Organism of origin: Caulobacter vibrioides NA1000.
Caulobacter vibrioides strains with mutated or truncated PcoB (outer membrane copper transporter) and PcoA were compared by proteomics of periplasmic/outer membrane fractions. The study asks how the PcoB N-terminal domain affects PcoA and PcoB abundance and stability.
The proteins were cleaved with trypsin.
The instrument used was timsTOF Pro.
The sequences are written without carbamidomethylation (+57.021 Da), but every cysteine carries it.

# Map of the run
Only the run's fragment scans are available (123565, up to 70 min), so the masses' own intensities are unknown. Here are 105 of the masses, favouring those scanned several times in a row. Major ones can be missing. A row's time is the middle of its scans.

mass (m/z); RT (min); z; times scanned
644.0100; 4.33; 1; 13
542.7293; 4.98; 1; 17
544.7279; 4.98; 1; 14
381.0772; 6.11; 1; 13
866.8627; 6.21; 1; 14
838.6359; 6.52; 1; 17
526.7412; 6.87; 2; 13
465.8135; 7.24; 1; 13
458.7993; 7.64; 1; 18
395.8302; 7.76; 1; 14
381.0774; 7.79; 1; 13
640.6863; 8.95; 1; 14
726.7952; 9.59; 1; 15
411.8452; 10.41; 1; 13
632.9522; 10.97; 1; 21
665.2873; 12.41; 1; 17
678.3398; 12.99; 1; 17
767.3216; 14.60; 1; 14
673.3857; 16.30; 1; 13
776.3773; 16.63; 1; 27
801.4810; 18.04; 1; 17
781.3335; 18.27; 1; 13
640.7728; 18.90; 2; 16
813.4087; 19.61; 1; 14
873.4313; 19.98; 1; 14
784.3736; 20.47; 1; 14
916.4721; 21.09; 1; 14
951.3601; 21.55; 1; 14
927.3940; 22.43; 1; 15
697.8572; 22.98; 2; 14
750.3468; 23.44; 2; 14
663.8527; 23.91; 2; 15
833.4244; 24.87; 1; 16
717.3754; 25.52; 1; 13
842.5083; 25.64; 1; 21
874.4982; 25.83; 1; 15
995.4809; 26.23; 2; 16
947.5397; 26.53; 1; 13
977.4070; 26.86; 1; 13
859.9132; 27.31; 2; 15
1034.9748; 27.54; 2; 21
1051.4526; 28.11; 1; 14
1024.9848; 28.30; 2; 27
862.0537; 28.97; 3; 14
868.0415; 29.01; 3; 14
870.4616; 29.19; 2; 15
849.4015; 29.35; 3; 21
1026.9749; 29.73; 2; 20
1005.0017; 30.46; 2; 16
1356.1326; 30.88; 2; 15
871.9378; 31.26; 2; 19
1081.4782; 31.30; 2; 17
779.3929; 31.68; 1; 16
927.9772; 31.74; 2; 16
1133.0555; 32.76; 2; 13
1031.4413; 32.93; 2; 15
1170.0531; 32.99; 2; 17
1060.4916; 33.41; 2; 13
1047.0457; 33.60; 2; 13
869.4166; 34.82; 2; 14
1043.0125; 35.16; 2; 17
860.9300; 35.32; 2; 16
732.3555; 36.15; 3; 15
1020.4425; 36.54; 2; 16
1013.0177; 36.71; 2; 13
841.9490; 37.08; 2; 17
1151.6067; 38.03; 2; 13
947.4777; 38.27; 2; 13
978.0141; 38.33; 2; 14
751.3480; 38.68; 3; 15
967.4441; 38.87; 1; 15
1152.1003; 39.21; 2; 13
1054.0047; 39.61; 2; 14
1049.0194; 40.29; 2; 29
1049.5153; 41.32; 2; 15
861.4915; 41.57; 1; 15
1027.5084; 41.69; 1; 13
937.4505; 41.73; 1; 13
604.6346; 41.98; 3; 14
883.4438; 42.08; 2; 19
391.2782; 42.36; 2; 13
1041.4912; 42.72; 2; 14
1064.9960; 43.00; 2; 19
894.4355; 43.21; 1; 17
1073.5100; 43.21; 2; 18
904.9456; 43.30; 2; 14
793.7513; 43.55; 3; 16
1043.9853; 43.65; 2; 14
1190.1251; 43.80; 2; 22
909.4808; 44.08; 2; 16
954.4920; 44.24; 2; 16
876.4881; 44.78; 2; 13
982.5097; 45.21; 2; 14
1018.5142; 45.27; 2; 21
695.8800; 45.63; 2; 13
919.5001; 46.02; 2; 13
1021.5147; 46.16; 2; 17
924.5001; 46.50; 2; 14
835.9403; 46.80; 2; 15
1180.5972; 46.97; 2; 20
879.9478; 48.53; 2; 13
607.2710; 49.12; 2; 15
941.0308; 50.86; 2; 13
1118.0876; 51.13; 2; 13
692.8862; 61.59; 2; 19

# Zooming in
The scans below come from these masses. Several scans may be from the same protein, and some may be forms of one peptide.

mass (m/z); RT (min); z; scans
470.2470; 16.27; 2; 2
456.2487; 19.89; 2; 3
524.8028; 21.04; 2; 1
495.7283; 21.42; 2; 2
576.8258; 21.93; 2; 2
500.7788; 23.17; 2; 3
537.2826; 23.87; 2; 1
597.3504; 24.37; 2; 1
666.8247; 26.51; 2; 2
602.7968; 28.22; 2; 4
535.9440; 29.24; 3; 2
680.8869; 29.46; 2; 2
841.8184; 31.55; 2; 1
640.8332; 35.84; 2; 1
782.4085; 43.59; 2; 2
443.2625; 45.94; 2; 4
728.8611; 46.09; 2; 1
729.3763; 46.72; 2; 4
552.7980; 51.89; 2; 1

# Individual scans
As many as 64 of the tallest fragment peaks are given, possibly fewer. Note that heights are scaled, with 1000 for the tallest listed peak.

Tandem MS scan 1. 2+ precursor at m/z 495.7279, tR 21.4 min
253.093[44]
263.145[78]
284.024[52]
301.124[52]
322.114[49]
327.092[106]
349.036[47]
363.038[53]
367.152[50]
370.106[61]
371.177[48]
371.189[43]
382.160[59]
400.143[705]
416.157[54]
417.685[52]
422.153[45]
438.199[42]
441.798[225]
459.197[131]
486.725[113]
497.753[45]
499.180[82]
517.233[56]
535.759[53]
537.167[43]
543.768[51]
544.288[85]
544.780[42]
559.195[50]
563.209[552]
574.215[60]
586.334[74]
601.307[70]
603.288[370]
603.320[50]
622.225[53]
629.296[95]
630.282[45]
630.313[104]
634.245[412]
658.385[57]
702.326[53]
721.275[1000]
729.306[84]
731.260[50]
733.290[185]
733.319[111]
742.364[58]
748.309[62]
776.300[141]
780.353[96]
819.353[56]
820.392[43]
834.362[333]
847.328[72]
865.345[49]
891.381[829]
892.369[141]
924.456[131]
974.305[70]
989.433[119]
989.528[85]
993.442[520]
Possible identities:
  VGLSAYHDE (secure)
Protein: Cysteine desulfhydrase/selenocysteine lyase (CCNA_02979, A0A0H3CDL2)
Fragment ions:
253.093[44] int(HD)
263.145[78] unknown
284.024[52] unknown
301.124[52] unknown
322.114[49] unknown
327.092[106] unknown
349.036[47] unknown
363.038[53] unknown
367.152[50] unknown
370.106[61] unknown
371.177[48] unknown
371.189[43] unknown
382.160[59] unknown
400.143[705] y3
416.157[54] int(YHD)
417.685[52] y7^2
422.153[45] unknown
438.199[42] unknown
441.798[225] unknown
459.197[131] int(SAYH)
486.725[113] prec-18^2
497.753[45] unknown
499.180[82] unknown
517.233[56] unknown
535.759[53] unknown
537.167[43] unknown
543.768[51] unknown
544.288[85] unknown
544.780[42] unknown
559.195[50] unknown
563.209[552] y4
574.215[60] unknown
586.334[74] unknown
601.307[70] unknown
603.288[370] unknown
603.320[50] unknown
622.225[53] unknown
629.296[95] unknown
630.282[45] unknown
630.313[104] unknown
634.245[412] y5
658.385[57] unknown
702.326[53] unknown
721.275[1000] y6
729.306[84] unknown
731.260[50] unknown
733.290[185] unknown
733.319[111] unknown
742.364[58] unknown
748.309[62] unknown
776.300[141] unknown
780.353[96] unknown
819.353[56] unknown
820.392[43] unknown
834.362[333] y7
847.328[72] unknown
865.345[49] unknown
891.381[829] y8
892.369[141] unknown
924.456[131] unknown
974.305[70] unknown
989.433[119] unknown
989.528[85] unknown
993.442[520] unknown

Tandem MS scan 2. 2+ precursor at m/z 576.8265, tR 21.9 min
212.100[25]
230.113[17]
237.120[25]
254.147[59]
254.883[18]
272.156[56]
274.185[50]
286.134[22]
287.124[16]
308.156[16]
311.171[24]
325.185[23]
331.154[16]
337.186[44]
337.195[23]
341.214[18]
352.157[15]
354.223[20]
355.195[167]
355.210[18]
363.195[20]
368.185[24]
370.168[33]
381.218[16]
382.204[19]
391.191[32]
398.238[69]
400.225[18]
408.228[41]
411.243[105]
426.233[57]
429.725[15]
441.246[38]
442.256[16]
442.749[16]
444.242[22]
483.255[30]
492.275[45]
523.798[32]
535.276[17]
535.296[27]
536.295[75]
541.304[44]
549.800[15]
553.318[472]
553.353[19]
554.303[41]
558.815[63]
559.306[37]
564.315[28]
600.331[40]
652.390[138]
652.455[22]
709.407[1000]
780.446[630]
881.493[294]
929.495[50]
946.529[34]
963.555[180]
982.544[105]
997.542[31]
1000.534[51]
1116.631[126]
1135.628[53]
Possible identities:
  GLTTAGVAAHVR (secure)
Protein: Cysteine desulfhydrase/selenocysteine lyase (CCNA_02979, A0A0H3CDL2)
Fragment ions:
212.100[25] int(TAG-18)
230.113[17] int(TAG)
237.120[25] unknown
254.147[59] b3-18
254.883[18] unknown
272.156[56] b3
274.185[50] y2
286.134[22] unknown
287.124[16] unknown
308.156[16] unknown
311.171[24] unknown
325.185[23] unknown
331.154[16] unknown
337.186[44] unknown
337.195[23] unknown
341.214[18] unknown
352.157[15] unknown
354.223[20] unknown
355.195[167] b4-18
355.210[18] y7^2
363.195[20] unknown
368.185[24] unknown
370.168[33] unknown
381.218[16] unknown
382.204[19] unknown
391.191[32] unknown
398.238[69] unknown
400.225[18] unknown
408.228[41] unknown
411.243[105] y3
426.233[57] b5-18
429.725[15] unknown
441.246[38] y9^2
442.256[16] unknown
442.749[16] unknown
444.242[22] b5
483.255[30] b6-18
492.275[45] unknown
523.798[32] unknown
535.276[17] unknown
535.296[27] unknown
536.295[75] y5-17
541.304[44] unknown
549.800[15] unknown
553.318[472] y5
553.353[19] unknown
554.303[41] unknown
558.815[63] unknown
559.306[37] unknown
564.315[28] unknown
600.331[40] b7
652.390[138] y6
652.455[22] unknown
709.407[1000] y7
780.446[630] y8
881.493[294] y9
929.495[50] unknown
946.529[34] unknown
963.555[180] unknown
982.544[105] y10
997.542[31] unknown
1000.534[51] unknown
1116.631[126] unknown
1135.628[53] unknown

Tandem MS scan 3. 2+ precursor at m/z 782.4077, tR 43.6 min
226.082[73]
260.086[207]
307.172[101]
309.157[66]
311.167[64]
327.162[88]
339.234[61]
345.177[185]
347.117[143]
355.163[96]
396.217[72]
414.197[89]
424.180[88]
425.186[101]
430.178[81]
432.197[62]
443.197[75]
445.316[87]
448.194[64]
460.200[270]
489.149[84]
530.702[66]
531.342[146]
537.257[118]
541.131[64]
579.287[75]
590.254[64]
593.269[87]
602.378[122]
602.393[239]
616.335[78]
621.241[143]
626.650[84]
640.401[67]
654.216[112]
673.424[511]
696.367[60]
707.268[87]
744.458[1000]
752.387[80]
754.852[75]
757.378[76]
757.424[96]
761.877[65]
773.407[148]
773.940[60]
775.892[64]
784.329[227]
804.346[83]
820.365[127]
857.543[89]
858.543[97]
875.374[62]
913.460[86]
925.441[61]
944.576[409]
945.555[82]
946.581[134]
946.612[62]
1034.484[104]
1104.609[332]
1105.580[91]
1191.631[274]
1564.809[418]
Possible identities:
  GDSLSCSIAAASILAK (secure)
Protein: Ribonuclease HII (rnhB, B8GZ34)
Fragment ions:
226.082[73] unknown
260.086[207] b3
307.172[101] unknown
309.157[66] unknown
311.167[64] unknown
327.162[88] unknown
339.234[61] unknown
345.177[185] unknown
347.117[143] unknown
355.163[96] b4-18
396.217[72] unknown
414.197[89] unknown
424.180[88] unknown
425.186[101] unknown
430.178[81] unknown
432.197[62] unknown
443.197[75] unknown
445.316[87] unknown
448.194[64] unknown
460.200[270] b5
489.149[84] unknown
530.702[66] unknown
531.342[146] y5
537.257[118] unknown
541.131[64] unknown
579.287[75] unknown
590.254[64] unknown
593.269[87] unknown
602.378[122] unknown
602.393[239] y6
616.335[78] unknown
621.241[143] unknown
626.650[84] unknown
640.401[67] unknown
654.216[112] unknown
673.424[511] y7
696.367[60] unknown
707.268[87] b7
744.458[1000] y8
752.387[80] unknown
754.852[75] unknown
757.378[76] unknown
757.424[96] unknown
761.877[65] unknown
773.407[148] prec-18^2
773.940[60] unknown
775.892[64] unknown
784.329[227] unknown
804.346[83] unknown
820.365[127] b8
857.543[89] y9
858.543[97] y9 isotope
875.374[62] unknown
913.460[86] unknown
925.441[61] unknown
944.576[409] y10
945.555[82] unknown
946.581[134] unknown
946.612[62] unknown
1034.484[104] unknown
1104.609[332] y11
1105.580[91] unknown
1191.631[274] y12
1564.809[418] unknown

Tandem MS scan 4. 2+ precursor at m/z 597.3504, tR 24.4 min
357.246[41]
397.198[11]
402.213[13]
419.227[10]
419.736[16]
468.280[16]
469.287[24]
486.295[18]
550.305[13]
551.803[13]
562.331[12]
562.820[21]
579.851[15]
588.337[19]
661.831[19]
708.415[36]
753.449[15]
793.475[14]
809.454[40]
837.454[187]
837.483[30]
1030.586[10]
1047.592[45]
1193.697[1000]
Possible identities:
  NGLRPAVEPLK (probable)
Protein: Outer membrane protein assembly factor BamD (bamD, Q9A6U9)
Fragment ions:
357.246[41] y3
397.198[11] unknown
402.213[13] unknown
419.227[10] b8^2
419.736[16] unknown
468.280[16] y4-18
469.287[24] unknown
486.295[18] y4
550.305[13] unknown
551.803[13] unknown
562.331[12] unknown
562.820[21] unknown
579.851[15] unknown
588.337[19] prec-18^2
661.831[19] unknown
708.415[36] b7
753.449[15] y7
793.475[14] unknown
809.454[40] unknown
837.454[187] b8
837.483[30] unknown
1030.586[10] unknown
1047.592[45] b10
1193.697[1000] prec

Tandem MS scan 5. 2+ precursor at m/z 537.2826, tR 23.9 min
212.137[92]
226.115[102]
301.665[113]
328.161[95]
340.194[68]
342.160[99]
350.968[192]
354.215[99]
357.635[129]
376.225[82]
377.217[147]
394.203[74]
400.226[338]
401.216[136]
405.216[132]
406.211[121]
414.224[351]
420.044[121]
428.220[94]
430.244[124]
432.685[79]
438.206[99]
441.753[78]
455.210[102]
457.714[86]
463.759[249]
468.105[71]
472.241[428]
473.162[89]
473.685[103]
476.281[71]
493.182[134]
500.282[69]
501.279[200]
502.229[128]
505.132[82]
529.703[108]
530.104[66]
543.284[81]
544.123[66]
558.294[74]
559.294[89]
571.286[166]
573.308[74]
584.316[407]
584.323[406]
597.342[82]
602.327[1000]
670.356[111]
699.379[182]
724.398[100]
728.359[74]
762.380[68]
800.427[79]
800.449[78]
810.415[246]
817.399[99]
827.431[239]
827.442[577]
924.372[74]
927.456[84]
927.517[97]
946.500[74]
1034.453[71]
Possible identities:
  AGKPFTPQVE (secure)
Protein: NTF2 superfamily protein (CCNA_03898, A0A0H3ICS7)
Fragment ions:
212.137[92] unknown
226.115[102] unknown
301.665[113] b6^2
328.161[95] unknown
340.194[68] unknown
342.160[99] unknown
350.968[192] unknown
354.215[99] b4
357.635[129] unknown
376.225[82] unknown
377.217[147] unknown
394.203[74] unknown
400.226[338] unknown
401.216[136] unknown
405.216[132] b8-18^2
406.211[121] unknown
414.224[351] b8^2
420.044[121] unknown
428.220[94] unknown
430.244[124] int(GKPF)
432.685[79] unknown
438.206[99] unknown
441.753[78] unknown
455.210[102] y4-17
457.714[86] unknown
463.759[249] b9^2
468.105[71] unknown
472.241[428] y4
473.162[89] unknown
473.685[103] unknown
476.281[71] unknown
493.182[134] unknown
500.282[69] unknown
501.279[200] b5
502.229[128] unknown
505.132[82] unknown
529.703[108] unknown
530.104[66] unknown
543.284[81] unknown
544.123[66] unknown
558.294[74] unknown
559.294[89] unknown
571.286[166] int(PFTPQ)
573.308[74] unknown
584.316[407] b6-18
584.323[406] unknown
597.342[82] unknown
602.327[1000] b6
670.356[111] int(PFTPQV)
699.379[182] b7
724.398[100] unknown
728.359[74] unknown
762.380[68] unknown
800.427[79] unknown
800.449[78] unknown
810.415[246] b8-17
817.399[99] y7
827.431[239] unknown
827.442[577] b8
924.372[74] unknown
927.456[84] unknown
927.517[97] unknown
946.500[74] unknown
1034.453[71] unknown

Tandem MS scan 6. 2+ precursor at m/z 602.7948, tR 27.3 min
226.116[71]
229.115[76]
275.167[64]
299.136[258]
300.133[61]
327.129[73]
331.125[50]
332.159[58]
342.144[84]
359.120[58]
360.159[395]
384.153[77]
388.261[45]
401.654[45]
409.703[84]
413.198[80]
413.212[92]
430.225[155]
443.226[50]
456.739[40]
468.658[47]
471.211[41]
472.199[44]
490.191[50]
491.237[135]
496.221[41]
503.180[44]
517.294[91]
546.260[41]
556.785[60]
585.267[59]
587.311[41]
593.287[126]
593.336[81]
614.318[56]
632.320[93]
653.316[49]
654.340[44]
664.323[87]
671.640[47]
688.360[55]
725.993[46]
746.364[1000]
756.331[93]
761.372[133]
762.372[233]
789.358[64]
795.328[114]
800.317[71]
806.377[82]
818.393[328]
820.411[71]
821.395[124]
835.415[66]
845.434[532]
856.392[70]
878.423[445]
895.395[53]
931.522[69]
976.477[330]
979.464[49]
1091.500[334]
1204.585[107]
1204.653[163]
Possible identities:
  IDMVNDQ[+0.9840]LAGK (secure)
Protein: Outer membrane protein assembly factor BamD (bamD, Q9A6U9)
Fragment ions:
226.116[71] unknown
229.115[76] b2
275.167[64] y3
299.136[258] unknown
300.133[61] unknown
327.129[73] unknown
331.125[50] unknown
332.159[58] a3
342.144[84] b3-18
359.120[58] int(NDQ[+0.9840])
360.159[395] b3
384.153[77] unknown
388.261[45] y4
401.654[45] unknown
409.703[84] unknown
413.198[80] unknown
413.212[92] unknown
430.225[155] unknown
443.226[50] unknown
456.739[40] unknown
468.658[47] unknown
471.211[41] unknown
472.199[44] int(NDQ[+0.9840]L)
490.191[50] unknown
491.237[135] unknown
496.221[41] unknown
503.180[44] unknown
517.294[91] y5
546.260[41] y10^2
556.785[60] unknown
585.267[59] unknown
587.311[41] unknown
593.287[126] unknown
593.336[81] unknown
614.318[56] y6-18
632.320[93] y6
653.316[49] unknown
654.340[44] unknown
664.323[87] unknown
671.640[47] unknown
688.360[55] unknown
725.993[46] unknown
746.364[1000] y7
756.331[93] unknown
761.372[133] unknown
762.372[233] unknown
789.358[64] unknown
795.328[114] unknown
800.317[71] b7-17
806.377[82] unknown
818.393[328] unknown
820.411[71] unknown
821.395[124] unknown
835.415[66] unknown
845.434[532] y8
856.392[70] unknown
878.423[445] unknown
895.395[53] unknown
931.522[69] unknown
976.477[330] y9
979.464[49] unknown
1091.500[334] y10
1204.585[107] prec
1204.653[163] unknown

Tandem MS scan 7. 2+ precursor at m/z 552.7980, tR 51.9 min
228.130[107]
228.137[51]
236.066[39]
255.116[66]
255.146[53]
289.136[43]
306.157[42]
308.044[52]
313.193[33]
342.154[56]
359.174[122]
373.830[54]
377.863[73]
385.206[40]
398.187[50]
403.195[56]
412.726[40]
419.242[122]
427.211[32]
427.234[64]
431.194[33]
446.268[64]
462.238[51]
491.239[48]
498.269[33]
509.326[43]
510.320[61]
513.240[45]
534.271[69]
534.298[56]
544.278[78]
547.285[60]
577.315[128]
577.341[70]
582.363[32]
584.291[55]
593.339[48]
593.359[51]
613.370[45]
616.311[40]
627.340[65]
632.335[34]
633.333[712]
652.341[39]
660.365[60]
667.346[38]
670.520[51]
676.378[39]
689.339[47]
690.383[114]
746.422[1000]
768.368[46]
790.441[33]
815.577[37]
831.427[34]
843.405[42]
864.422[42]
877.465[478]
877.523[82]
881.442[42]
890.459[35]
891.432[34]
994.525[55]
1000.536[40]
Possible identities:
  NLMIVDLMR (secure)
Protein: Para-aminobenzoate synthetase component I (CCNA_03048, A0A0H3CAL9)
Fragment ions:
228.130[107] unknown
228.137[51] b2
236.066[39] unknown
255.116[66] unknown
255.146[53] unknown
289.136[43] y2-17
306.157[42] y2
308.044[52] unknown
313.193[33] unknown
342.154[56] b3-17
359.174[122] b3
373.830[54] unknown
377.863[73] unknown
385.206[40] unknown
398.187[50] unknown
403.195[56] unknown
412.726[40] unknown
419.242[122] y3
427.211[32] unknown
427.234[64] unknown
431.194[33] unknown
446.268[64] unknown
462.238[51] unknown
491.239[48] unknown
498.269[33] unknown
509.326[43] unknown
510.320[61] unknown
513.240[45] unknown
534.271[69] y4
534.298[56] unknown
544.278[78] prec-17^2
547.285[60] unknown
577.315[128] unknown
577.341[70] unknown
582.363[32] unknown
584.291[55] unknown
593.339[48] unknown
593.359[51] unknown
613.370[45] unknown
616.311[40] y5-17
627.340[65] unknown
632.335[34] unknown
633.333[712] y5
652.341[39] unknown
660.365[60] unknown
667.346[38] unknown
670.520[51] unknown
676.378[39] unknown
689.339[47] unknown
690.383[114] unknown
746.422[1000] y6
768.368[46] unknown
790.441[33] unknown
815.577[37] unknown
831.427[34] unknown
843.405[42] unknown
864.422[42] unknown
877.465[478] y7
877.523[82] unknown
881.442[42] unknown
890.459[35] unknown
891.432[34] unknown
994.525[55] unknown
1000.536[40] unknown

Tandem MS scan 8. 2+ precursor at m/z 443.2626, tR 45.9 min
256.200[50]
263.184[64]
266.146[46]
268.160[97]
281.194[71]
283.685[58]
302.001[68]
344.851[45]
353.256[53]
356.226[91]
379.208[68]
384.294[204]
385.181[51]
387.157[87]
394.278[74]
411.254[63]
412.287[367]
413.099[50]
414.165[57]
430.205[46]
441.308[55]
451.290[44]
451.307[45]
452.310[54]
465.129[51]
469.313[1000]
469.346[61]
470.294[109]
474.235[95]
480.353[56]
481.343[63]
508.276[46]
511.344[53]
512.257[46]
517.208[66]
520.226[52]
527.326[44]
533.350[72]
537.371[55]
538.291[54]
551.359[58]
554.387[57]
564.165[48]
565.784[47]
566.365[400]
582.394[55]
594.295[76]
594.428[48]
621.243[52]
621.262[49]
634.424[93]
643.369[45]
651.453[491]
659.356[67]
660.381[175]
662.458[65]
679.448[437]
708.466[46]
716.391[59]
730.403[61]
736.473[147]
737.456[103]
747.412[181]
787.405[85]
Possible identities:
  KGLLGPLGM (secure)
Protein: Outer membrane protein assembly factor BamD (bamD, Q9A6U9)
Fragment ions:
256.200[50] unknown
263.184[64] unknown
266.146[46] unknown
268.160[97] unknown
281.194[71] b3-18
283.685[58] b6^2
302.001[68] unknown
344.851[45] unknown
353.256[53] unknown
356.226[91] unknown
379.208[68] unknown
384.294[204] a4
385.181[51] unknown
387.157[87] unknown
394.278[74] b4-18
411.254[63] unknown
412.287[367] b4
413.099[50] unknown
414.165[57] unknown
430.205[46] unknown
441.308[55] unknown
451.290[44] unknown
451.307[45] b5-18
452.310[54] unknown
465.129[51] unknown
469.313[1000] b5
469.346[61] unknown
470.294[109] unknown
474.235[95] y5
480.353[56] unknown
481.343[63] unknown
508.276[46] unknown
511.344[53] unknown
512.257[46] unknown
517.208[66] unknown
520.226[52] unknown
527.326[44] unknown
533.350[72] unknown
537.371[55] unknown
538.291[54] unknown
551.359[58] unknown
554.387[57] unknown
564.165[48] unknown
565.784[47] unknown
566.365[400] b6
582.394[55] unknown
594.295[76] unknown
594.428[48] unknown
621.243[52] unknown
621.262[49] unknown
634.424[93] unknown
643.369[45] unknown
651.453[491] a7
659.356[67] unknown
660.381[175] unknown
662.458[65] unknown
679.448[437] b7
708.466[46] unknown
716.391[59] unknown
730.403[61] unknown
736.473[147] b8
737.456[103] unknown
747.412[181] unknown
787.405[85] unknown

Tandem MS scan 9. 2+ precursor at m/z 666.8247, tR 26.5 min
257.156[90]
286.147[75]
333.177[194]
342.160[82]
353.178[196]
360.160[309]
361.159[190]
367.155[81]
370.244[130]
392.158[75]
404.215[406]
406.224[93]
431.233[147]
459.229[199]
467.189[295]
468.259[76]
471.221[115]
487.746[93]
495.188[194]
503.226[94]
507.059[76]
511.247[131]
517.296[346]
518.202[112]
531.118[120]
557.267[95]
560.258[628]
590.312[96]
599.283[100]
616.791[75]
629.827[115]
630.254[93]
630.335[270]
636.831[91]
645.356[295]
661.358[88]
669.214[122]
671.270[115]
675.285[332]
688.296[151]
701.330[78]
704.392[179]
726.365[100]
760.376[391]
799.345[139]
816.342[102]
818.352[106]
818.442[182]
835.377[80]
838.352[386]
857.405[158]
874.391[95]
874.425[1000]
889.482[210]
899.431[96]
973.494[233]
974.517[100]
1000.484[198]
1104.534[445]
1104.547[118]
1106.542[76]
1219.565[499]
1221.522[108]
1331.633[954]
Compared with scan 6, the neutral mass is about 128.06 Da heavier. Recurring here: that scan's b3. Shifted by that mass: that scan's y5 to 645.356 (y6 here), y6 to 760.376 (y7 here), y7 to 874.425 (y8 here), y8 to 973.494 (y9 here), y9 to 1104.534 (y10 here).
Possible identities:
  IDMVNDQLAGKE (secure)
Protein: Outer membrane protein assembly factor BamD (bamD, Q9A6U9)
Fragment ions:
257.156[90] unknown
286.147[75] unknown
333.177[194] y3
342.160[82] unknown
353.178[196] unknown
360.160[309] b3
361.159[190] unknown
367.155[81] unknown
370.244[130] int(LAGK)
392.158[75] unknown
404.215[406] y4
406.224[93] unknown
431.233[147] a4
459.229[199] b4
467.189[295] unknown
468.259[76] unknown
471.221[115] int(NDQL)
487.746[93] unknown
495.188[194] unknown
503.226[94] unknown
507.059[76] unknown
511.247[131] unknown
517.296[346] y5
518.202[112] unknown
531.118[120] unknown
557.267[95] unknown
560.258[628] unknown
590.312[96] unknown
599.283[100] unknown
616.791[75] unknown
629.827[115] unknown
630.254[93] unknown
630.335[270] unknown
636.831[91] unknown
645.356[295] y6
661.358[88] unknown
669.214[122] unknown
671.270[115] b6-17
675.285[332] unknown
688.296[151] b6
701.330[78] unknown
704.392[179] unknown
726.365[100] unknown
760.376[391] y7
799.345[139] unknown
816.342[102] b7
818.352[106] unknown
818.442[182] unknown
835.377[80] unknown
838.352[386] unknown
857.405[158] y8-17
874.391[95] unknown
874.425[1000] y8
889.482[210] unknown
899.431[96] unknown
973.494[233] y9
974.517[100] unknown
1000.484[198] b9
1104.534[445] y10
1104.547[118] unknown
1106.542[76] unknown
1219.565[499] y11
1221.522[108] unknown
1331.633[954] unknown

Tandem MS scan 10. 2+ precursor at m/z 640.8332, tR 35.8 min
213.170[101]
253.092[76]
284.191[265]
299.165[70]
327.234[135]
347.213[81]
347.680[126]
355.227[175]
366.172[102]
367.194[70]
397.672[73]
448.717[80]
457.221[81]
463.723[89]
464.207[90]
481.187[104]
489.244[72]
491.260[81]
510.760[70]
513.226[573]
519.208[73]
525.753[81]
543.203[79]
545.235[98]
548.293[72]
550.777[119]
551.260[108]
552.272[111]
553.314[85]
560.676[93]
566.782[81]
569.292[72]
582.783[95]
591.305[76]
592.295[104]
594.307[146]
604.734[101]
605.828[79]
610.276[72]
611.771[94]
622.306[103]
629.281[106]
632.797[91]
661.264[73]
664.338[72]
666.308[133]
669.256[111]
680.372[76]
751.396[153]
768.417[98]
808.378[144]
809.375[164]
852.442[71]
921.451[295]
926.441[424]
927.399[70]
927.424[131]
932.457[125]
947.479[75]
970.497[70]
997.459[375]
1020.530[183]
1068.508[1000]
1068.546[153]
Possible identities:
  VIAAWQVHDIE (secure)
Protein: NTF2 superfamily protein (CCNA_03898, A0A0H3ICS7)
Fragment ions:
213.170[101] unknown
253.092[76] unknown
284.191[265] unknown
299.165[70] unknown
327.234[135] unknown
347.213[81] unknown
347.680[126] unknown
355.227[175] b4
366.172[102] unknown
367.194[70] unknown
397.672[73] unknown
448.717[80] unknown
457.221[81] int(AAWQ)
463.723[89] y7^2
464.207[90] unknown
481.187[104] unknown
489.244[72] unknown
491.260[81] unknown
510.760[70] b9^2
513.226[573] y4
519.208[73] unknown
525.753[81] y9-18^2
543.203[79] unknown
545.235[98] unknown
548.293[72] unknown
550.777[119] unknown
551.260[108] unknown
552.272[111] unknown
553.314[85] unknown
560.676[93] unknown
566.782[81] unknown
569.292[72] unknown
582.783[95] y10-17^2
591.305[76] y10^2
592.295[104] unknown
594.307[146] unknown
604.734[101] unknown
605.828[79] unknown
610.276[72] unknown
611.771[94] unknown
622.306[103] unknown
629.281[106] unknown
632.797[91] unknown
661.264[73] unknown
664.338[72] unknown
666.308[133] unknown
669.256[111] unknown
680.372[76] unknown
751.396[153] unknown
768.417[98] unknown
808.378[144] unknown
809.375[164] unknown
852.442[71] unknown
921.451[295] unknown
926.441[424] y7
927.399[70] unknown
927.424[131] unknown
932.457[125] unknown
947.479[75] unknown
970.497[70] unknown
997.459[375] y8
1020.530[183] b9
1068.508[1000] y9
1068.546[153] unknown

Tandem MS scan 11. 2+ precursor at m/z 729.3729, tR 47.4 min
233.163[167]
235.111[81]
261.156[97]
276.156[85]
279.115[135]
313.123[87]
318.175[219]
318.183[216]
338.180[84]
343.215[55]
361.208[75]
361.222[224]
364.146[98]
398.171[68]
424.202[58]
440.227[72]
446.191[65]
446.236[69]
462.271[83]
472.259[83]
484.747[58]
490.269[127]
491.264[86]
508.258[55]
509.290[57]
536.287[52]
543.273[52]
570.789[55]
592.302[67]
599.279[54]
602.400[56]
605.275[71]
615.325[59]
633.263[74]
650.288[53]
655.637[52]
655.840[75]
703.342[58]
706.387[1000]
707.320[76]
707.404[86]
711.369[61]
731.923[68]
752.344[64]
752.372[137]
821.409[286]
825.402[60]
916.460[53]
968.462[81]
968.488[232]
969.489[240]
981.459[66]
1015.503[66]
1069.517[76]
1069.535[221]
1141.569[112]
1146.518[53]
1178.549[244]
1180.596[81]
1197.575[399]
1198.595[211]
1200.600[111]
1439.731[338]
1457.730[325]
Possible identities:
  FLGATFDPTGLYR (secure)
Protein: Cysteine desulfhydrase/selenocysteine lyase (CCNA_02979, A0A0H3CDL2)
Fragment ions:
233.163[167] a2
235.111[81] unknown
261.156[97] b2
276.156[85] unknown
279.115[135] unknown
313.123[87] unknown
318.175[219] unknown
318.183[216] b3
338.180[84] y2
343.215[55] unknown
361.208[75] unknown
361.222[224] unknown
364.146[98] unknown
398.171[68] unknown
424.202[58] unknown
440.227[72] unknown
446.191[65] unknown
446.236[69] unknown
462.271[83] a5
472.259[83] b5-18
484.747[58] y8^2
490.269[127] b5
491.264[86] y4-17
508.258[55] unknown
509.290[57] unknown
536.287[52] unknown
543.273[52] unknown
570.789[55] y10^2
592.302[67] y5-17
599.279[54] unknown
602.400[56] unknown
605.275[71] unknown
615.325[59] unknown
633.263[74] unknown
650.288[53] unknown
655.637[52] unknown
655.840[75] y12^2
703.342[58] unknown
706.387[1000] y6
707.320[76] unknown
707.404[86] unknown
711.369[61] unknown
731.923[68] unknown
752.344[64] unknown
752.372[137] b7
821.409[286] y7
825.402[60] unknown
916.460[53] unknown
968.462[81] unknown
968.488[232] y8
969.489[240] y8 isotope
981.459[66] unknown
1015.503[66] unknown
1069.517[76] unknown
1069.535[221] y9
1141.569[112] unknown
1146.518[53] unknown
1178.549[244] unknown
1180.596[81] unknown
1197.575[399] y11
1198.595[211] unknown
1200.600[111] unknown
1439.731[338] unknown
1457.730[325] unknown

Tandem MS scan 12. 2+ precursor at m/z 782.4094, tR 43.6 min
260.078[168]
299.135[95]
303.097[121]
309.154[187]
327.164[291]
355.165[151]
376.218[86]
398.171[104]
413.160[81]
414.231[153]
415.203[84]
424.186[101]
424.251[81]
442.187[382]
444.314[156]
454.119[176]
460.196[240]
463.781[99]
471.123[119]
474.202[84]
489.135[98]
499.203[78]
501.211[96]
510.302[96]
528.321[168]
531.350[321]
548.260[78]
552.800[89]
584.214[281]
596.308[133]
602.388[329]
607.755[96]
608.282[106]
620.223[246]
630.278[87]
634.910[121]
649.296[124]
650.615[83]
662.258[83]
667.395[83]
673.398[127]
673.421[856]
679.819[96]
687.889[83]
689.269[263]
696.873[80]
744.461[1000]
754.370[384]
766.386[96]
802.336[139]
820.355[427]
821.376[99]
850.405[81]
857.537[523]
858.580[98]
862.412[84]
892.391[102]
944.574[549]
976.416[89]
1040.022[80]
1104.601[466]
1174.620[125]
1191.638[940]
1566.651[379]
The same precursor as scan 3 and at about the same time. The peaks in common include scan 3's y5, y6, y7, y8, y9, y10, y11 and y12.
Possible identities:
  GDSLSCSIAAASILAK (secure)
Protein: Ribonuclease HII (rnhB, B8GZ34)
Fragment ions:
260.078[168] unknown
299.135[95] unknown
303.097[121] unknown
309.154[187] unknown
327.164[291] unknown
355.165[151] b4-18
376.218[86] unknown
398.171[104] unknown
413.160[81] unknown
414.231[153] unknown
415.203[84] unknown
424.186[101] unknown
424.251[81] unknown
442.187[382] b5-18
444.314[156] y4
454.119[176] unknown
460.196[240] b5
463.781[99] y10-18^2
471.123[119] unknown
474.202[84] unknown
489.135[98] unknown
499.203[78] unknown
501.211[96] unknown
510.302[96] unknown
528.321[168] unknown
531.350[321] y5
548.260[78] unknown
552.800[89] y11^2
584.214[281] unknown
596.308[133] unknown
602.388[329] y6
607.755[96] unknown
608.282[106] unknown
620.223[246] b6
630.278[87] unknown
634.910[121] unknown
649.296[124] unknown
650.615[83] unknown
662.258[83] unknown
667.395[83] unknown
673.398[127] unknown
673.421[856] y7
679.819[96] unknown
687.889[83] unknown
689.269[263] b7-18
696.873[80] unknown
744.461[1000] y8
754.370[384] unknown
766.386[96] unknown
802.336[139] b8-18
820.355[427] b8
821.376[99] unknown
850.405[81] unknown
857.537[523] y9
858.580[98] unknown
862.412[84] unknown
892.391[102] unknown
944.574[549] y10
976.416[89] unknown
1040.022[80] unknown
1104.601[466] y11
1174.620[125] y12-17
1191.638[940] y12
1566.651[379] unknown

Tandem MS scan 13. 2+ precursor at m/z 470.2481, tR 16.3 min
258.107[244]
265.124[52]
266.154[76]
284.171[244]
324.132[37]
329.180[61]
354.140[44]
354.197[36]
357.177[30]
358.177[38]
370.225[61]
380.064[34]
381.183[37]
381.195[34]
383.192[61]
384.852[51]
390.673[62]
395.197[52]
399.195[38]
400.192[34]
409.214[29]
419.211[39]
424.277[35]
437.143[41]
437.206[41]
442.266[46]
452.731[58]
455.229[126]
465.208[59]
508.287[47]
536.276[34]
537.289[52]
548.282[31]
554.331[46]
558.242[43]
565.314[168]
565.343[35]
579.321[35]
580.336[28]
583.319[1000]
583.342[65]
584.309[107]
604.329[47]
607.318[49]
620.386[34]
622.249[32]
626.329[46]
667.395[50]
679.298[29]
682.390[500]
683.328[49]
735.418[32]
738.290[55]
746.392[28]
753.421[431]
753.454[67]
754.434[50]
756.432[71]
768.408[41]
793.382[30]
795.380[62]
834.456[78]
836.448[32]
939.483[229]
Possible identities:
  DAAVLADHK (secure)
Protein: Cysteine desulfhydrase/selenocysteine lyase (CCNA_02979, A0A0H3CDL2)
Fragment ions:
258.107[244] b3
265.124[52] unknown
266.154[76] unknown
284.171[244] y2
324.132[37] int(ADH)
329.180[61] a4
354.140[44] unknown
354.197[36] unknown
357.177[30] b4
358.177[38] unknown
370.225[61] unknown
380.064[34] unknown
381.183[37] y3-18
381.195[34] unknown
383.192[61] unknown
384.852[51] unknown
390.673[62] unknown
395.197[52] unknown
399.195[38] y3
400.192[34] unknown
409.214[29] unknown
419.211[39] unknown
424.277[35] unknown
437.143[41] unknown
437.206[41] unknown
442.266[46] unknown
452.731[58] unknown
455.229[126] unknown
465.208[59] unknown
508.287[47] unknown
536.276[34] unknown
537.289[52] unknown
548.282[31] unknown
554.331[46] unknown
558.242[43] unknown
565.314[168] y5-18
565.343[35] unknown
579.321[35] unknown
580.336[28] unknown
583.319[1000] y5
583.342[65] unknown
584.309[107] unknown
604.329[47] unknown
607.318[49] unknown
620.386[34] unknown
622.249[32] unknown
626.329[46] unknown
667.395[50] unknown
679.298[29] unknown
682.390[500] y6
683.328[49] unknown
735.418[32] y7-18
738.290[55] unknown
746.392[28] unknown
753.421[431] y7
753.454[67] unknown
754.434[50] unknown
756.432[71] unknown
768.408[41] unknown
793.382[30] b8
795.380[62] unknown
834.456[78] unknown
836.448[32] unknown
939.483[229] prec

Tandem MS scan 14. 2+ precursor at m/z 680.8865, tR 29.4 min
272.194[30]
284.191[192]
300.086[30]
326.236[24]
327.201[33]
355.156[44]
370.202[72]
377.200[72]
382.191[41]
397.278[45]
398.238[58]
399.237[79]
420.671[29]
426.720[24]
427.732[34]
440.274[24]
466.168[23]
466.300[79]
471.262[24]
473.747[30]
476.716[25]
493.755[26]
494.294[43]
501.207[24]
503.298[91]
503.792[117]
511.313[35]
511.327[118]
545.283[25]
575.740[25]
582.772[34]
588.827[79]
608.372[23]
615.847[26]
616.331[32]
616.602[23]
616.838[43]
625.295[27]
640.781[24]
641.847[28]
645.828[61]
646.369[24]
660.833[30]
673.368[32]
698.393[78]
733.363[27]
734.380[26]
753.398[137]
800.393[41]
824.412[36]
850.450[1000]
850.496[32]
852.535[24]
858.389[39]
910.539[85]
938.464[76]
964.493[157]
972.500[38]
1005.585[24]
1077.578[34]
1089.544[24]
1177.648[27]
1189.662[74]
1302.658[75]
Possible identities:
  ALVLNPPGAGPQAR (probable)
Protein: Cysteine desulfhydrase/selenocysteine lyase (CCNA_02979, A0A0H3CDL2)
Fragment ions:
272.194[30] unknown
284.191[192] b3
300.086[30] unknown
326.236[24] unknown
327.201[33] int(VLN)
355.156[44] unknown
370.202[72] unknown
377.200[72] y8^2
382.191[41] unknown
397.278[45] b4
398.238[58] unknown
399.237[79] unknown
420.671[29] unknown
426.720[24] unknown
427.732[34] unknown
440.274[24] unknown
466.168[23] unknown
466.300[79] unknown
471.262[24] y4
473.747[30] unknown
476.716[25] unknown
493.755[26] unknown
494.294[43] b5-17
501.207[24] unknown
503.298[91] unknown
503.792[117] unknown
511.313[35] unknown
511.327[118] b5
545.283[25] unknown
575.740[25] unknown
582.772[34] unknown
588.827[79] y12^2
608.372[23] b6
615.847[26] unknown
616.331[32] unknown
616.602[23] unknown
616.838[43] unknown
625.295[27] unknown
640.781[24] unknown
641.847[28] unknown
645.828[61] unknown
646.369[24] unknown
660.833[30] unknown
673.368[32] unknown
698.393[78] unknown
733.363[27] unknown
734.380[26] unknown
753.398[137] y8
800.393[41] unknown
824.412[36] unknown
850.450[1000] y9
850.496[32] unknown
852.535[24] unknown
858.389[39] unknown
910.539[85] unknown
938.464[76] unknown
964.493[157] y10
972.500[38] unknown
1005.585[24] unknown
1077.578[34] y11
1089.544[24] unknown
1177.648[27] unknown
1189.662[74] unknown
1302.658[75] unknown

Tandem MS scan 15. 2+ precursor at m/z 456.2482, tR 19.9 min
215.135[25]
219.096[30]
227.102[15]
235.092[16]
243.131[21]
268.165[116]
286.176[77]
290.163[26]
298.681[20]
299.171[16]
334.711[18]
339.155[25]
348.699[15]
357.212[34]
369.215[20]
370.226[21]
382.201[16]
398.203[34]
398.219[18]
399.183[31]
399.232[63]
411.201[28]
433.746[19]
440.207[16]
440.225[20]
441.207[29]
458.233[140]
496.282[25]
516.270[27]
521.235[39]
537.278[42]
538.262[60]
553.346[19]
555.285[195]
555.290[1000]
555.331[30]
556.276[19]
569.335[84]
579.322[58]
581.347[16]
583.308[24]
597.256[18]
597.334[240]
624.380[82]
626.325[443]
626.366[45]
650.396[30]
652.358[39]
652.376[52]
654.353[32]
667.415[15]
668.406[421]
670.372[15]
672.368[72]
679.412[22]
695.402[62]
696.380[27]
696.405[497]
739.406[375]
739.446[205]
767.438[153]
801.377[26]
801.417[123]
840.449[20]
Possible identities:
  ATLAPPGER (secure)
Protein: Outer membrane protein assembly factor BamD (bamD, Q9A6U9)
Fragment ions:
215.135[25] unknown
219.096[30] unknown
227.102[15] unknown
235.092[16] unknown
243.131[21] unknown
268.165[116] b3-18
286.176[77] b3
290.163[26] unknown
298.681[20] unknown
299.171[16] unknown
334.711[18] unknown
339.155[25] unknown
348.699[15] unknown
357.212[34] b4
369.215[20] unknown
370.226[21] unknown
382.201[16] unknown
398.203[34] unknown
398.219[18] unknown
399.183[31] unknown
399.232[63] unknown
411.201[28] unknown
433.746[19] unknown
440.207[16] unknown
440.225[20] y4-18
441.207[29] y4-17
458.233[140] y4
496.282[25] unknown
516.270[27] unknown
521.235[39] unknown
537.278[42] y5-18
538.262[60] y5-17
553.346[19] unknown
555.285[195] unknown
555.290[1000] y5
555.331[30] unknown
556.276[19] unknown
569.335[84] unknown
579.322[58] unknown
581.347[16] unknown
583.308[24] unknown
597.256[18] unknown
597.334[240] unknown
624.380[82] unknown
626.325[443] y6
626.366[45] unknown
650.396[30] unknown
652.358[39] unknown
652.376[52] unknown
654.353[32] unknown
667.415[15] unknown
668.406[421] unknown
670.372[15] unknown
672.368[72] unknown
679.412[22] unknown
695.402[62] unknown
696.380[27] unknown
696.405[497] unknown
739.406[375] y7
739.446[205] unknown
767.438[153] unknown
801.377[26] unknown
801.417[123] unknown
840.449[20] y8

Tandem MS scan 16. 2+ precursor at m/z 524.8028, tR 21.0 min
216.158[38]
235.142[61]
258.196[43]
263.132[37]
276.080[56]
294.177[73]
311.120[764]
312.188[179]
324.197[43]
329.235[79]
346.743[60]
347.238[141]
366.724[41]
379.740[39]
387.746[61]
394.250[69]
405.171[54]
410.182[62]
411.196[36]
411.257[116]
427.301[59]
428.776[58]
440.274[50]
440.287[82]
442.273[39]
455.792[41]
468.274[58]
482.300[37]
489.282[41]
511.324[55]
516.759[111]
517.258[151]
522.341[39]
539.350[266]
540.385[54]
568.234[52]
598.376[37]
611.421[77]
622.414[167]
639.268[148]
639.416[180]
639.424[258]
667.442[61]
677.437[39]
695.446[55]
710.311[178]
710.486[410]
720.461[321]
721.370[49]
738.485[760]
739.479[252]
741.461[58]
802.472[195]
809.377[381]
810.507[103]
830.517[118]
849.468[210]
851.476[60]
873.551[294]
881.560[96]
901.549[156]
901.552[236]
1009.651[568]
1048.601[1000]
Possible identities:
  AKKPTLVYE (secure)
Protein: Outer membrane protein assembly factor BamD (bamD, Q9A6U9)
Fragment ions:
216.158[38] unknown
235.142[61] unknown
258.196[43] unknown
263.132[37] unknown
276.080[56] unknown
294.177[73] int(PTL-18)
311.120[764] y2
312.188[179] int(PTL)
324.197[43] unknown
329.235[79] unknown
346.743[60] unknown
347.238[141] unknown
366.724[41] unknown
379.740[39] unknown
387.746[61] unknown
394.250[69] unknown
405.171[54] unknown
410.182[62] unknown
411.196[36] unknown
411.257[116] int(PTLV)
427.301[59] unknown
428.776[58] unknown
440.274[50] unknown
440.287[82] int(KPTL)
442.273[39] b8-18^2
455.792[41] unknown
468.274[58] unknown
482.300[37] unknown
489.282[41] y8^2
511.324[55] unknown
516.759[111] unknown
517.258[151] unknown
522.341[39] unknown
539.350[266] unknown
540.385[54] unknown
568.234[52] unknown
598.376[37] unknown
611.421[77] a6
622.414[167] unknown
639.268[148] unknown
639.416[180] b6
639.424[258] unknown
667.442[61] unknown
677.437[39] unknown
695.446[55] unknown
710.311[178] unknown
710.486[410] a7
720.461[321] unknown
721.370[49] y6
738.485[760] b7
739.479[252] unknown
741.461[58] unknown
802.472[195] unknown
809.377[381] unknown
810.507[103] unknown
830.517[118] unknown
849.468[210] y7
851.476[60] unknown
873.551[294] a8
881.560[96] unknown
901.549[156] b8
901.552[236] unknown
1009.651[568] unknown
1048.601[1000] prec

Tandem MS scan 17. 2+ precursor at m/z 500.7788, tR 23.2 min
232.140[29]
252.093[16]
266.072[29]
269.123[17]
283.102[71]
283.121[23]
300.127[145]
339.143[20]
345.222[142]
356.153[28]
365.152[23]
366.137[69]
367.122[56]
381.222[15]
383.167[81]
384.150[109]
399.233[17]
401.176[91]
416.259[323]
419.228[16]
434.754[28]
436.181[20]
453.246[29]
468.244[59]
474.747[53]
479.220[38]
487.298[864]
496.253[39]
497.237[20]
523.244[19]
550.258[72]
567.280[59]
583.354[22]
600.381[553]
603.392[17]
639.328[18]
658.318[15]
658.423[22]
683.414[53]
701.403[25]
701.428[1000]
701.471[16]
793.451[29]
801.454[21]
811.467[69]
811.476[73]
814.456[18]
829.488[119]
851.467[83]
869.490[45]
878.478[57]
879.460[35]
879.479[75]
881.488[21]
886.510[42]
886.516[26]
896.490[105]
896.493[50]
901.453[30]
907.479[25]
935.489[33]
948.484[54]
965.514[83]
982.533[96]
Possible identities:
  NGQTLAAIGR (secure)
Protein: Outer membrane protein assembly factor BamD (bamD, Q9A6U9)
Fragment ions:
232.140[29] y2
252.093[16] unknown
266.072[29] unknown
269.123[17] unknown
283.102[71] b3-17
283.121[23] unknown
300.127[145] b3
339.143[20] unknown
345.222[142] y3
356.153[28] unknown
365.152[23] unknown
366.137[69] unknown
367.122[56] unknown
381.222[15] unknown
383.167[81] b4-18
384.150[109] b4-17
399.233[17] y4-17
401.176[91] b4
416.259[323] y4
419.228[16] unknown
434.754[28] y9-18^2
436.181[20] unknown
453.246[29] unknown
468.244[59] unknown
474.747[53] unknown
479.220[38] unknown
487.298[864] y5
496.253[39] b5-18
497.237[20] b5-17
523.244[19] unknown
550.258[72] unknown
567.280[59] b6-18
583.354[22] y6-17
600.381[553] y6
603.392[17] unknown
639.328[18] unknown
658.318[15] unknown
658.423[22] unknown
683.414[53] y7-18
701.403[25] unknown
701.428[1000] y7
701.471[16] unknown
793.451[29] unknown
801.454[21] unknown
811.467[69] unknown
811.476[73] y8-18
814.456[18] unknown
829.488[119] y8
851.467[83] unknown
869.490[45] y9-17
878.478[57] unknown
879.460[35] unknown
879.479[75] unknown
881.488[21] unknown
886.510[42] y9
886.516[26] unknown
896.490[105] unknown
896.493[50] unknown
901.453[30] unknown
907.479[25] unknown
935.489[33] unknown
948.484[54] unknown
965.514[83] unknown
982.533[96] unknown

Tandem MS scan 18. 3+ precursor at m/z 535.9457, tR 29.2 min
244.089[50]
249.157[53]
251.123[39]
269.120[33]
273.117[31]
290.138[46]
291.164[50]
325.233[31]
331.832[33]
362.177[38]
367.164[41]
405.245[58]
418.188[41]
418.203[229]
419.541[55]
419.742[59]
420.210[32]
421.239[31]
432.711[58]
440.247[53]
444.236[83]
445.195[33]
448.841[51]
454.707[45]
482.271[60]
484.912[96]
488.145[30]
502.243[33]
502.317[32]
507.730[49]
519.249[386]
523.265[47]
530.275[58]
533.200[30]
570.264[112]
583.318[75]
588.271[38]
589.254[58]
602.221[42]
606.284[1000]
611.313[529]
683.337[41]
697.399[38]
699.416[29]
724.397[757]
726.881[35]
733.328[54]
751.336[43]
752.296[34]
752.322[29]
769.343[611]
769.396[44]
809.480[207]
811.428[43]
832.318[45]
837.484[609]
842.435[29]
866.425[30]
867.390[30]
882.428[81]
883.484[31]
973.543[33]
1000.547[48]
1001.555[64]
Possible identities:
  ERPVELLYSTGADR (secure)
Protein: Outer membrane protein assembly factor BamD (bamD, Q9A6U9)
Fragment ions:
244.089[50] unknown
249.157[53] unknown
251.123[39] y5-18^2
269.120[33] b2-17
273.117[31] y2-17
290.138[46] unknown
291.164[50] unknown
325.233[31] unknown
331.832[33] unknown
362.177[38] unknown
367.164[41] unknown
405.245[58] unknown
418.188[41] unknown
418.203[229] y4
419.541[55] unknown
419.742[59] unknown
420.210[32] unknown
421.239[31] unknown
432.711[58] y8-18^2
440.247[53] unknown
444.236[83] unknown
445.195[33] unknown
448.841[51] unknown
454.707[45] unknown
482.271[60] b4
484.912[96] unknown
488.145[30] unknown
502.243[33] unknown
502.317[32] unknown
507.730[49] unknown
519.249[386] y5
523.265[47] unknown
530.275[58] prec-17^3
533.200[30] unknown
570.264[112] unknown
583.318[75] a5
588.271[38] y6-18
589.254[58] y6-17
602.221[42] unknown
606.284[1000] y6
611.313[529] b5
683.337[41] unknown
697.399[38] unknown
699.416[29] unknown
724.397[757] b6
726.881[35] unknown
733.328[54] unknown
751.336[43] y7-18
752.296[34] unknown
752.322[29] y7-17
769.343[611] y7
769.396[44] unknown
809.480[207] a7
811.428[43] unknown
832.318[45] unknown
837.484[609] b7
842.435[29] unknown
866.425[30] unknown
867.390[30] unknown
882.428[81] y8
883.484[31] unknown
973.543[33] unknown
1000.547[48] b8
1001.555[64] unknown

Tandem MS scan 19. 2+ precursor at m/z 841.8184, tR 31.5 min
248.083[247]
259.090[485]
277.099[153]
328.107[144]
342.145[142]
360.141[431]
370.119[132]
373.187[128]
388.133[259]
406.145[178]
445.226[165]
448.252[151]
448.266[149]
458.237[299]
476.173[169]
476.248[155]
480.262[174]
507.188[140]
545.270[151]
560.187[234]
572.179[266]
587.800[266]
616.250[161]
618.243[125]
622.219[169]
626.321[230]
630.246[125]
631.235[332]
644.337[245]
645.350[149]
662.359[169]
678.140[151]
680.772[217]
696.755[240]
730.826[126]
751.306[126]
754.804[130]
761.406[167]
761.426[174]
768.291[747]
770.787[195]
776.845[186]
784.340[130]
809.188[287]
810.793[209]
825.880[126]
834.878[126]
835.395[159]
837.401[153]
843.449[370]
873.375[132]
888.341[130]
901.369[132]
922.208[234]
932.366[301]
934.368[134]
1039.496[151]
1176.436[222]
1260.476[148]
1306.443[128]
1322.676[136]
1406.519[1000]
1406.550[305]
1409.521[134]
Possible identities: no peptide assigned

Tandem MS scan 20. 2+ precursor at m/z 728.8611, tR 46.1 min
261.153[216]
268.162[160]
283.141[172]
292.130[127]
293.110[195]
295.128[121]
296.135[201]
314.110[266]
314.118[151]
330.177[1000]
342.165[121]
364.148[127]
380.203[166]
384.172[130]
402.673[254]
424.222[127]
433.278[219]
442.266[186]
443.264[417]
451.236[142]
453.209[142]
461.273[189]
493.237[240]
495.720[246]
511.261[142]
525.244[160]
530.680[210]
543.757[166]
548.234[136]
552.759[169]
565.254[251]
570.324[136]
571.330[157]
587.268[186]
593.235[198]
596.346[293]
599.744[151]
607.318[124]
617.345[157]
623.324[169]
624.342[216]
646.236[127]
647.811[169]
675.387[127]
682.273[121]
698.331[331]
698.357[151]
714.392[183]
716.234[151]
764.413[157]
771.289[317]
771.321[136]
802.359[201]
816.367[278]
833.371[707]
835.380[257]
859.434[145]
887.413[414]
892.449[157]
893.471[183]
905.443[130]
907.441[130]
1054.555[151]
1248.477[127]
Possible identities:
  FISLYPGNPSAQY (favoured)
Protein: Outer membrane protein assembly factor BamD (bamD, Q9A6U9), if the peptide is right
Fragment ions:
261.153[216] b2
268.162[160] unknown
283.141[172] unknown
292.130[127] unknown
293.110[195] y2-17
295.128[121] unknown
296.135[201] unknown
314.110[266] unknown
314.118[151] unknown
330.177[1000] b3-18
342.165[121] unknown
364.148[127] y3-17
380.203[166] unknown
384.172[130] unknown
402.673[254] unknown
424.222[127] unknown
433.278[219] a4
442.266[186] unknown
443.264[417] b4-18
451.236[142] unknown
453.209[142] int(PGNPS)
461.273[189] b4
493.237[240] unknown
495.720[246] unknown
511.261[142] unknown
525.244[160] unknown
530.680[210] unknown
543.757[166] unknown
548.234[136] y5-17
552.759[169] unknown
565.254[251] y5
570.324[136] unknown
571.330[157] unknown
587.268[186] unknown
593.235[198] unknown
596.346[293] unknown
599.744[151] unknown
607.318[124] unknown
617.345[157] unknown
623.324[169] unknown
624.342[216] b5
646.236[127] unknown
647.811[169] unknown
675.387[127] unknown
682.273[121] unknown
698.331[331] unknown
698.357[151] unknown
714.392[183] unknown
716.234[151] unknown
764.413[157] unknown
771.289[317] unknown
771.321[136] unknown
802.359[201] unknown
816.367[278] unknown
833.371[707] y8
835.380[257] unknown
859.434[145] unknown
887.413[414] unknown
892.449[157] b8
893.471[183] unknown
905.443[130] unknown
907.441[130] unknown
1054.555[151] unknown
1248.477[127] unknown

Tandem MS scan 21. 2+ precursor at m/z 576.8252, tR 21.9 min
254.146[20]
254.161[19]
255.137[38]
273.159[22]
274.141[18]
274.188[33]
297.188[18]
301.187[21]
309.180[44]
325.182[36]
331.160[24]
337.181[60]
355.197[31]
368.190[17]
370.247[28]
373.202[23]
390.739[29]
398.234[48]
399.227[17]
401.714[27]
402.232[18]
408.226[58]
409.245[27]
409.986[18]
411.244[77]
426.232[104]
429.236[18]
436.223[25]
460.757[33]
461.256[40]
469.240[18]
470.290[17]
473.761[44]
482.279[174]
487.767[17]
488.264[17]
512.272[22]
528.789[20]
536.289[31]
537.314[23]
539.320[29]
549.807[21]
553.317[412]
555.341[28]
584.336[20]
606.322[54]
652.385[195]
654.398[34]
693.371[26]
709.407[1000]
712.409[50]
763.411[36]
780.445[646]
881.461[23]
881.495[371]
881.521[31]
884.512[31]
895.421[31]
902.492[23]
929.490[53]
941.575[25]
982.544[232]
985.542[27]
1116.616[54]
Same precursor as scan 2 and at about the same time. The peaks in common include that scan's y2, y3, y5, y6, y7, y8, y9 and y10.
Possible identities:
  GLTTAGVAAHVR (secure)
Protein: Cysteine desulfhydrase/selenocysteine lyase (CCNA_02979, A0A0H3CDL2)
Fragment ions:
254.146[20] b3-18
254.161[19] unknown
255.137[38] unknown
273.159[22] unknown
274.141[18] unknown
274.188[33] y2
297.188[18] unknown
301.187[21] unknown
309.180[44] unknown
325.182[36] unknown
331.160[24] int(TTAG)
337.181[60] unknown
355.197[31] b4-18
368.190[17] unknown
370.247[28] unknown
373.202[23] b4
390.739[29] unknown
398.234[48] unknown
399.227[17] unknown
401.714[27] unknown
402.232[18] unknown
408.226[58] unknown
409.245[27] unknown
409.986[18] unknown
411.244[77] y3
426.232[104] b5-18
429.236[18] unknown
436.223[25] unknown
460.757[33] unknown
461.256[40] unknown
469.240[18] unknown
470.290[17] unknown
473.761[44] unknown
482.279[174] y4
487.767[17] unknown
488.264[17] unknown
512.272[22] unknown
528.789[20] unknown
536.289[31] y5-17
537.314[23] unknown
539.320[29] unknown
549.807[21] unknown
553.317[412] y5
555.341[28] unknown
584.336[20] unknown
606.322[54] unknown
652.385[195] y6
654.398[34] unknown
693.371[26] unknown
709.407[1000] y7
712.409[50] unknown
763.411[36] y8-17
780.445[646] y8
881.461[23] unknown
881.495[371] y9
881.521[31] unknown
884.512[31] unknown
895.421[31] unknown
902.492[23] unknown
929.490[53] unknown
941.575[25] unknown
982.544[232] y10
985.542[27] unknown
1116.616[54] unknown

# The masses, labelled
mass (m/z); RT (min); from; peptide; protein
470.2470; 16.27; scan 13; DAAVLADHK; Cysteine desulfhydrase/selenocysteine lyase (A0A0H3CDL2)
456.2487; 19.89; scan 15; ATLAPPGER; bamD
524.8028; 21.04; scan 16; AKKPTLVYE; bamD
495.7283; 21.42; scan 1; VGLSAYHDE; Cysteine desulfhydrase/selenocysteine lyase (A0A0H3CDL2)
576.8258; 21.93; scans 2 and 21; GLTTAGVAAHVR; Cysteine desulfhydrase/selenocysteine lyase (A0A0H3CDL2)
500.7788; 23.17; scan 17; NGQTLAAIGR; bamD
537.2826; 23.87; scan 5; AGKPFTPQVE; NTF2 superfamily protein (A0A0H3ICS7)
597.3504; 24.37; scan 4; NGLRPAVEPLK; bamD
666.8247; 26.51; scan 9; IDMVNDQLAGKE; bamD
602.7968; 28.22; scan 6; IDMVNDQ[+0.9840]LAGK; bamD
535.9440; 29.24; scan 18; ERPVELLYSTGADR; bamD
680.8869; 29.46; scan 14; ALVLNPPGAGPQAR; Cysteine desulfhydrase/selenocysteine lyase (A0A0H3CDL2)
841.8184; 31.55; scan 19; not assigned; -
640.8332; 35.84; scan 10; VIAAWQVHDIE; NTF2 superfamily protein (A0A0H3ICS7)
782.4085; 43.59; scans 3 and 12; GDSLSCSIAAASILAK; rnhB
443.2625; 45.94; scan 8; KGLLGPLGM; bamD
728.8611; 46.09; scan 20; FISLYPGNPSAQY (uncertain); bamD, if the peptide is right
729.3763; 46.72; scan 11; FLGATFDPTGLYR; Cysteine desulfhydrase/selenocysteine lyase (A0A0H3CDL2)
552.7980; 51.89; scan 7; NLMIVDLMR; Para-aminobenzoate synthetase component I (A0A0H3CAL9)

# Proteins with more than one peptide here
- Scans 1, 2, 11, 13, 14 and 21: 5 peptides of Cysteine desulfhydrase/selenocysteine lyase (CCNA_02979, A0A0H3CDL2). These scans cover residues 51-59, 272-284, 296-307, 328-341 and 373-381 of its 394 residues.
- Scans 4, 6, 8, 9, 15, 16, 17 and 18: 8 peptides of Outer membrane protein assembly factor BamD (bamD, Q9A6U9). These scans cover residues 29-51, 166-177, 187-196, 257-267, 285-293 and 297-305 of its 305 residues. Scan 20 may belong here too.
- Scans 5 and 10: 2 peptides of NTF2 superfamily protein (CCNA_03898, A0A0H3ICS7). These scans cover residues 11-21 and 125-134 of its 145 residues.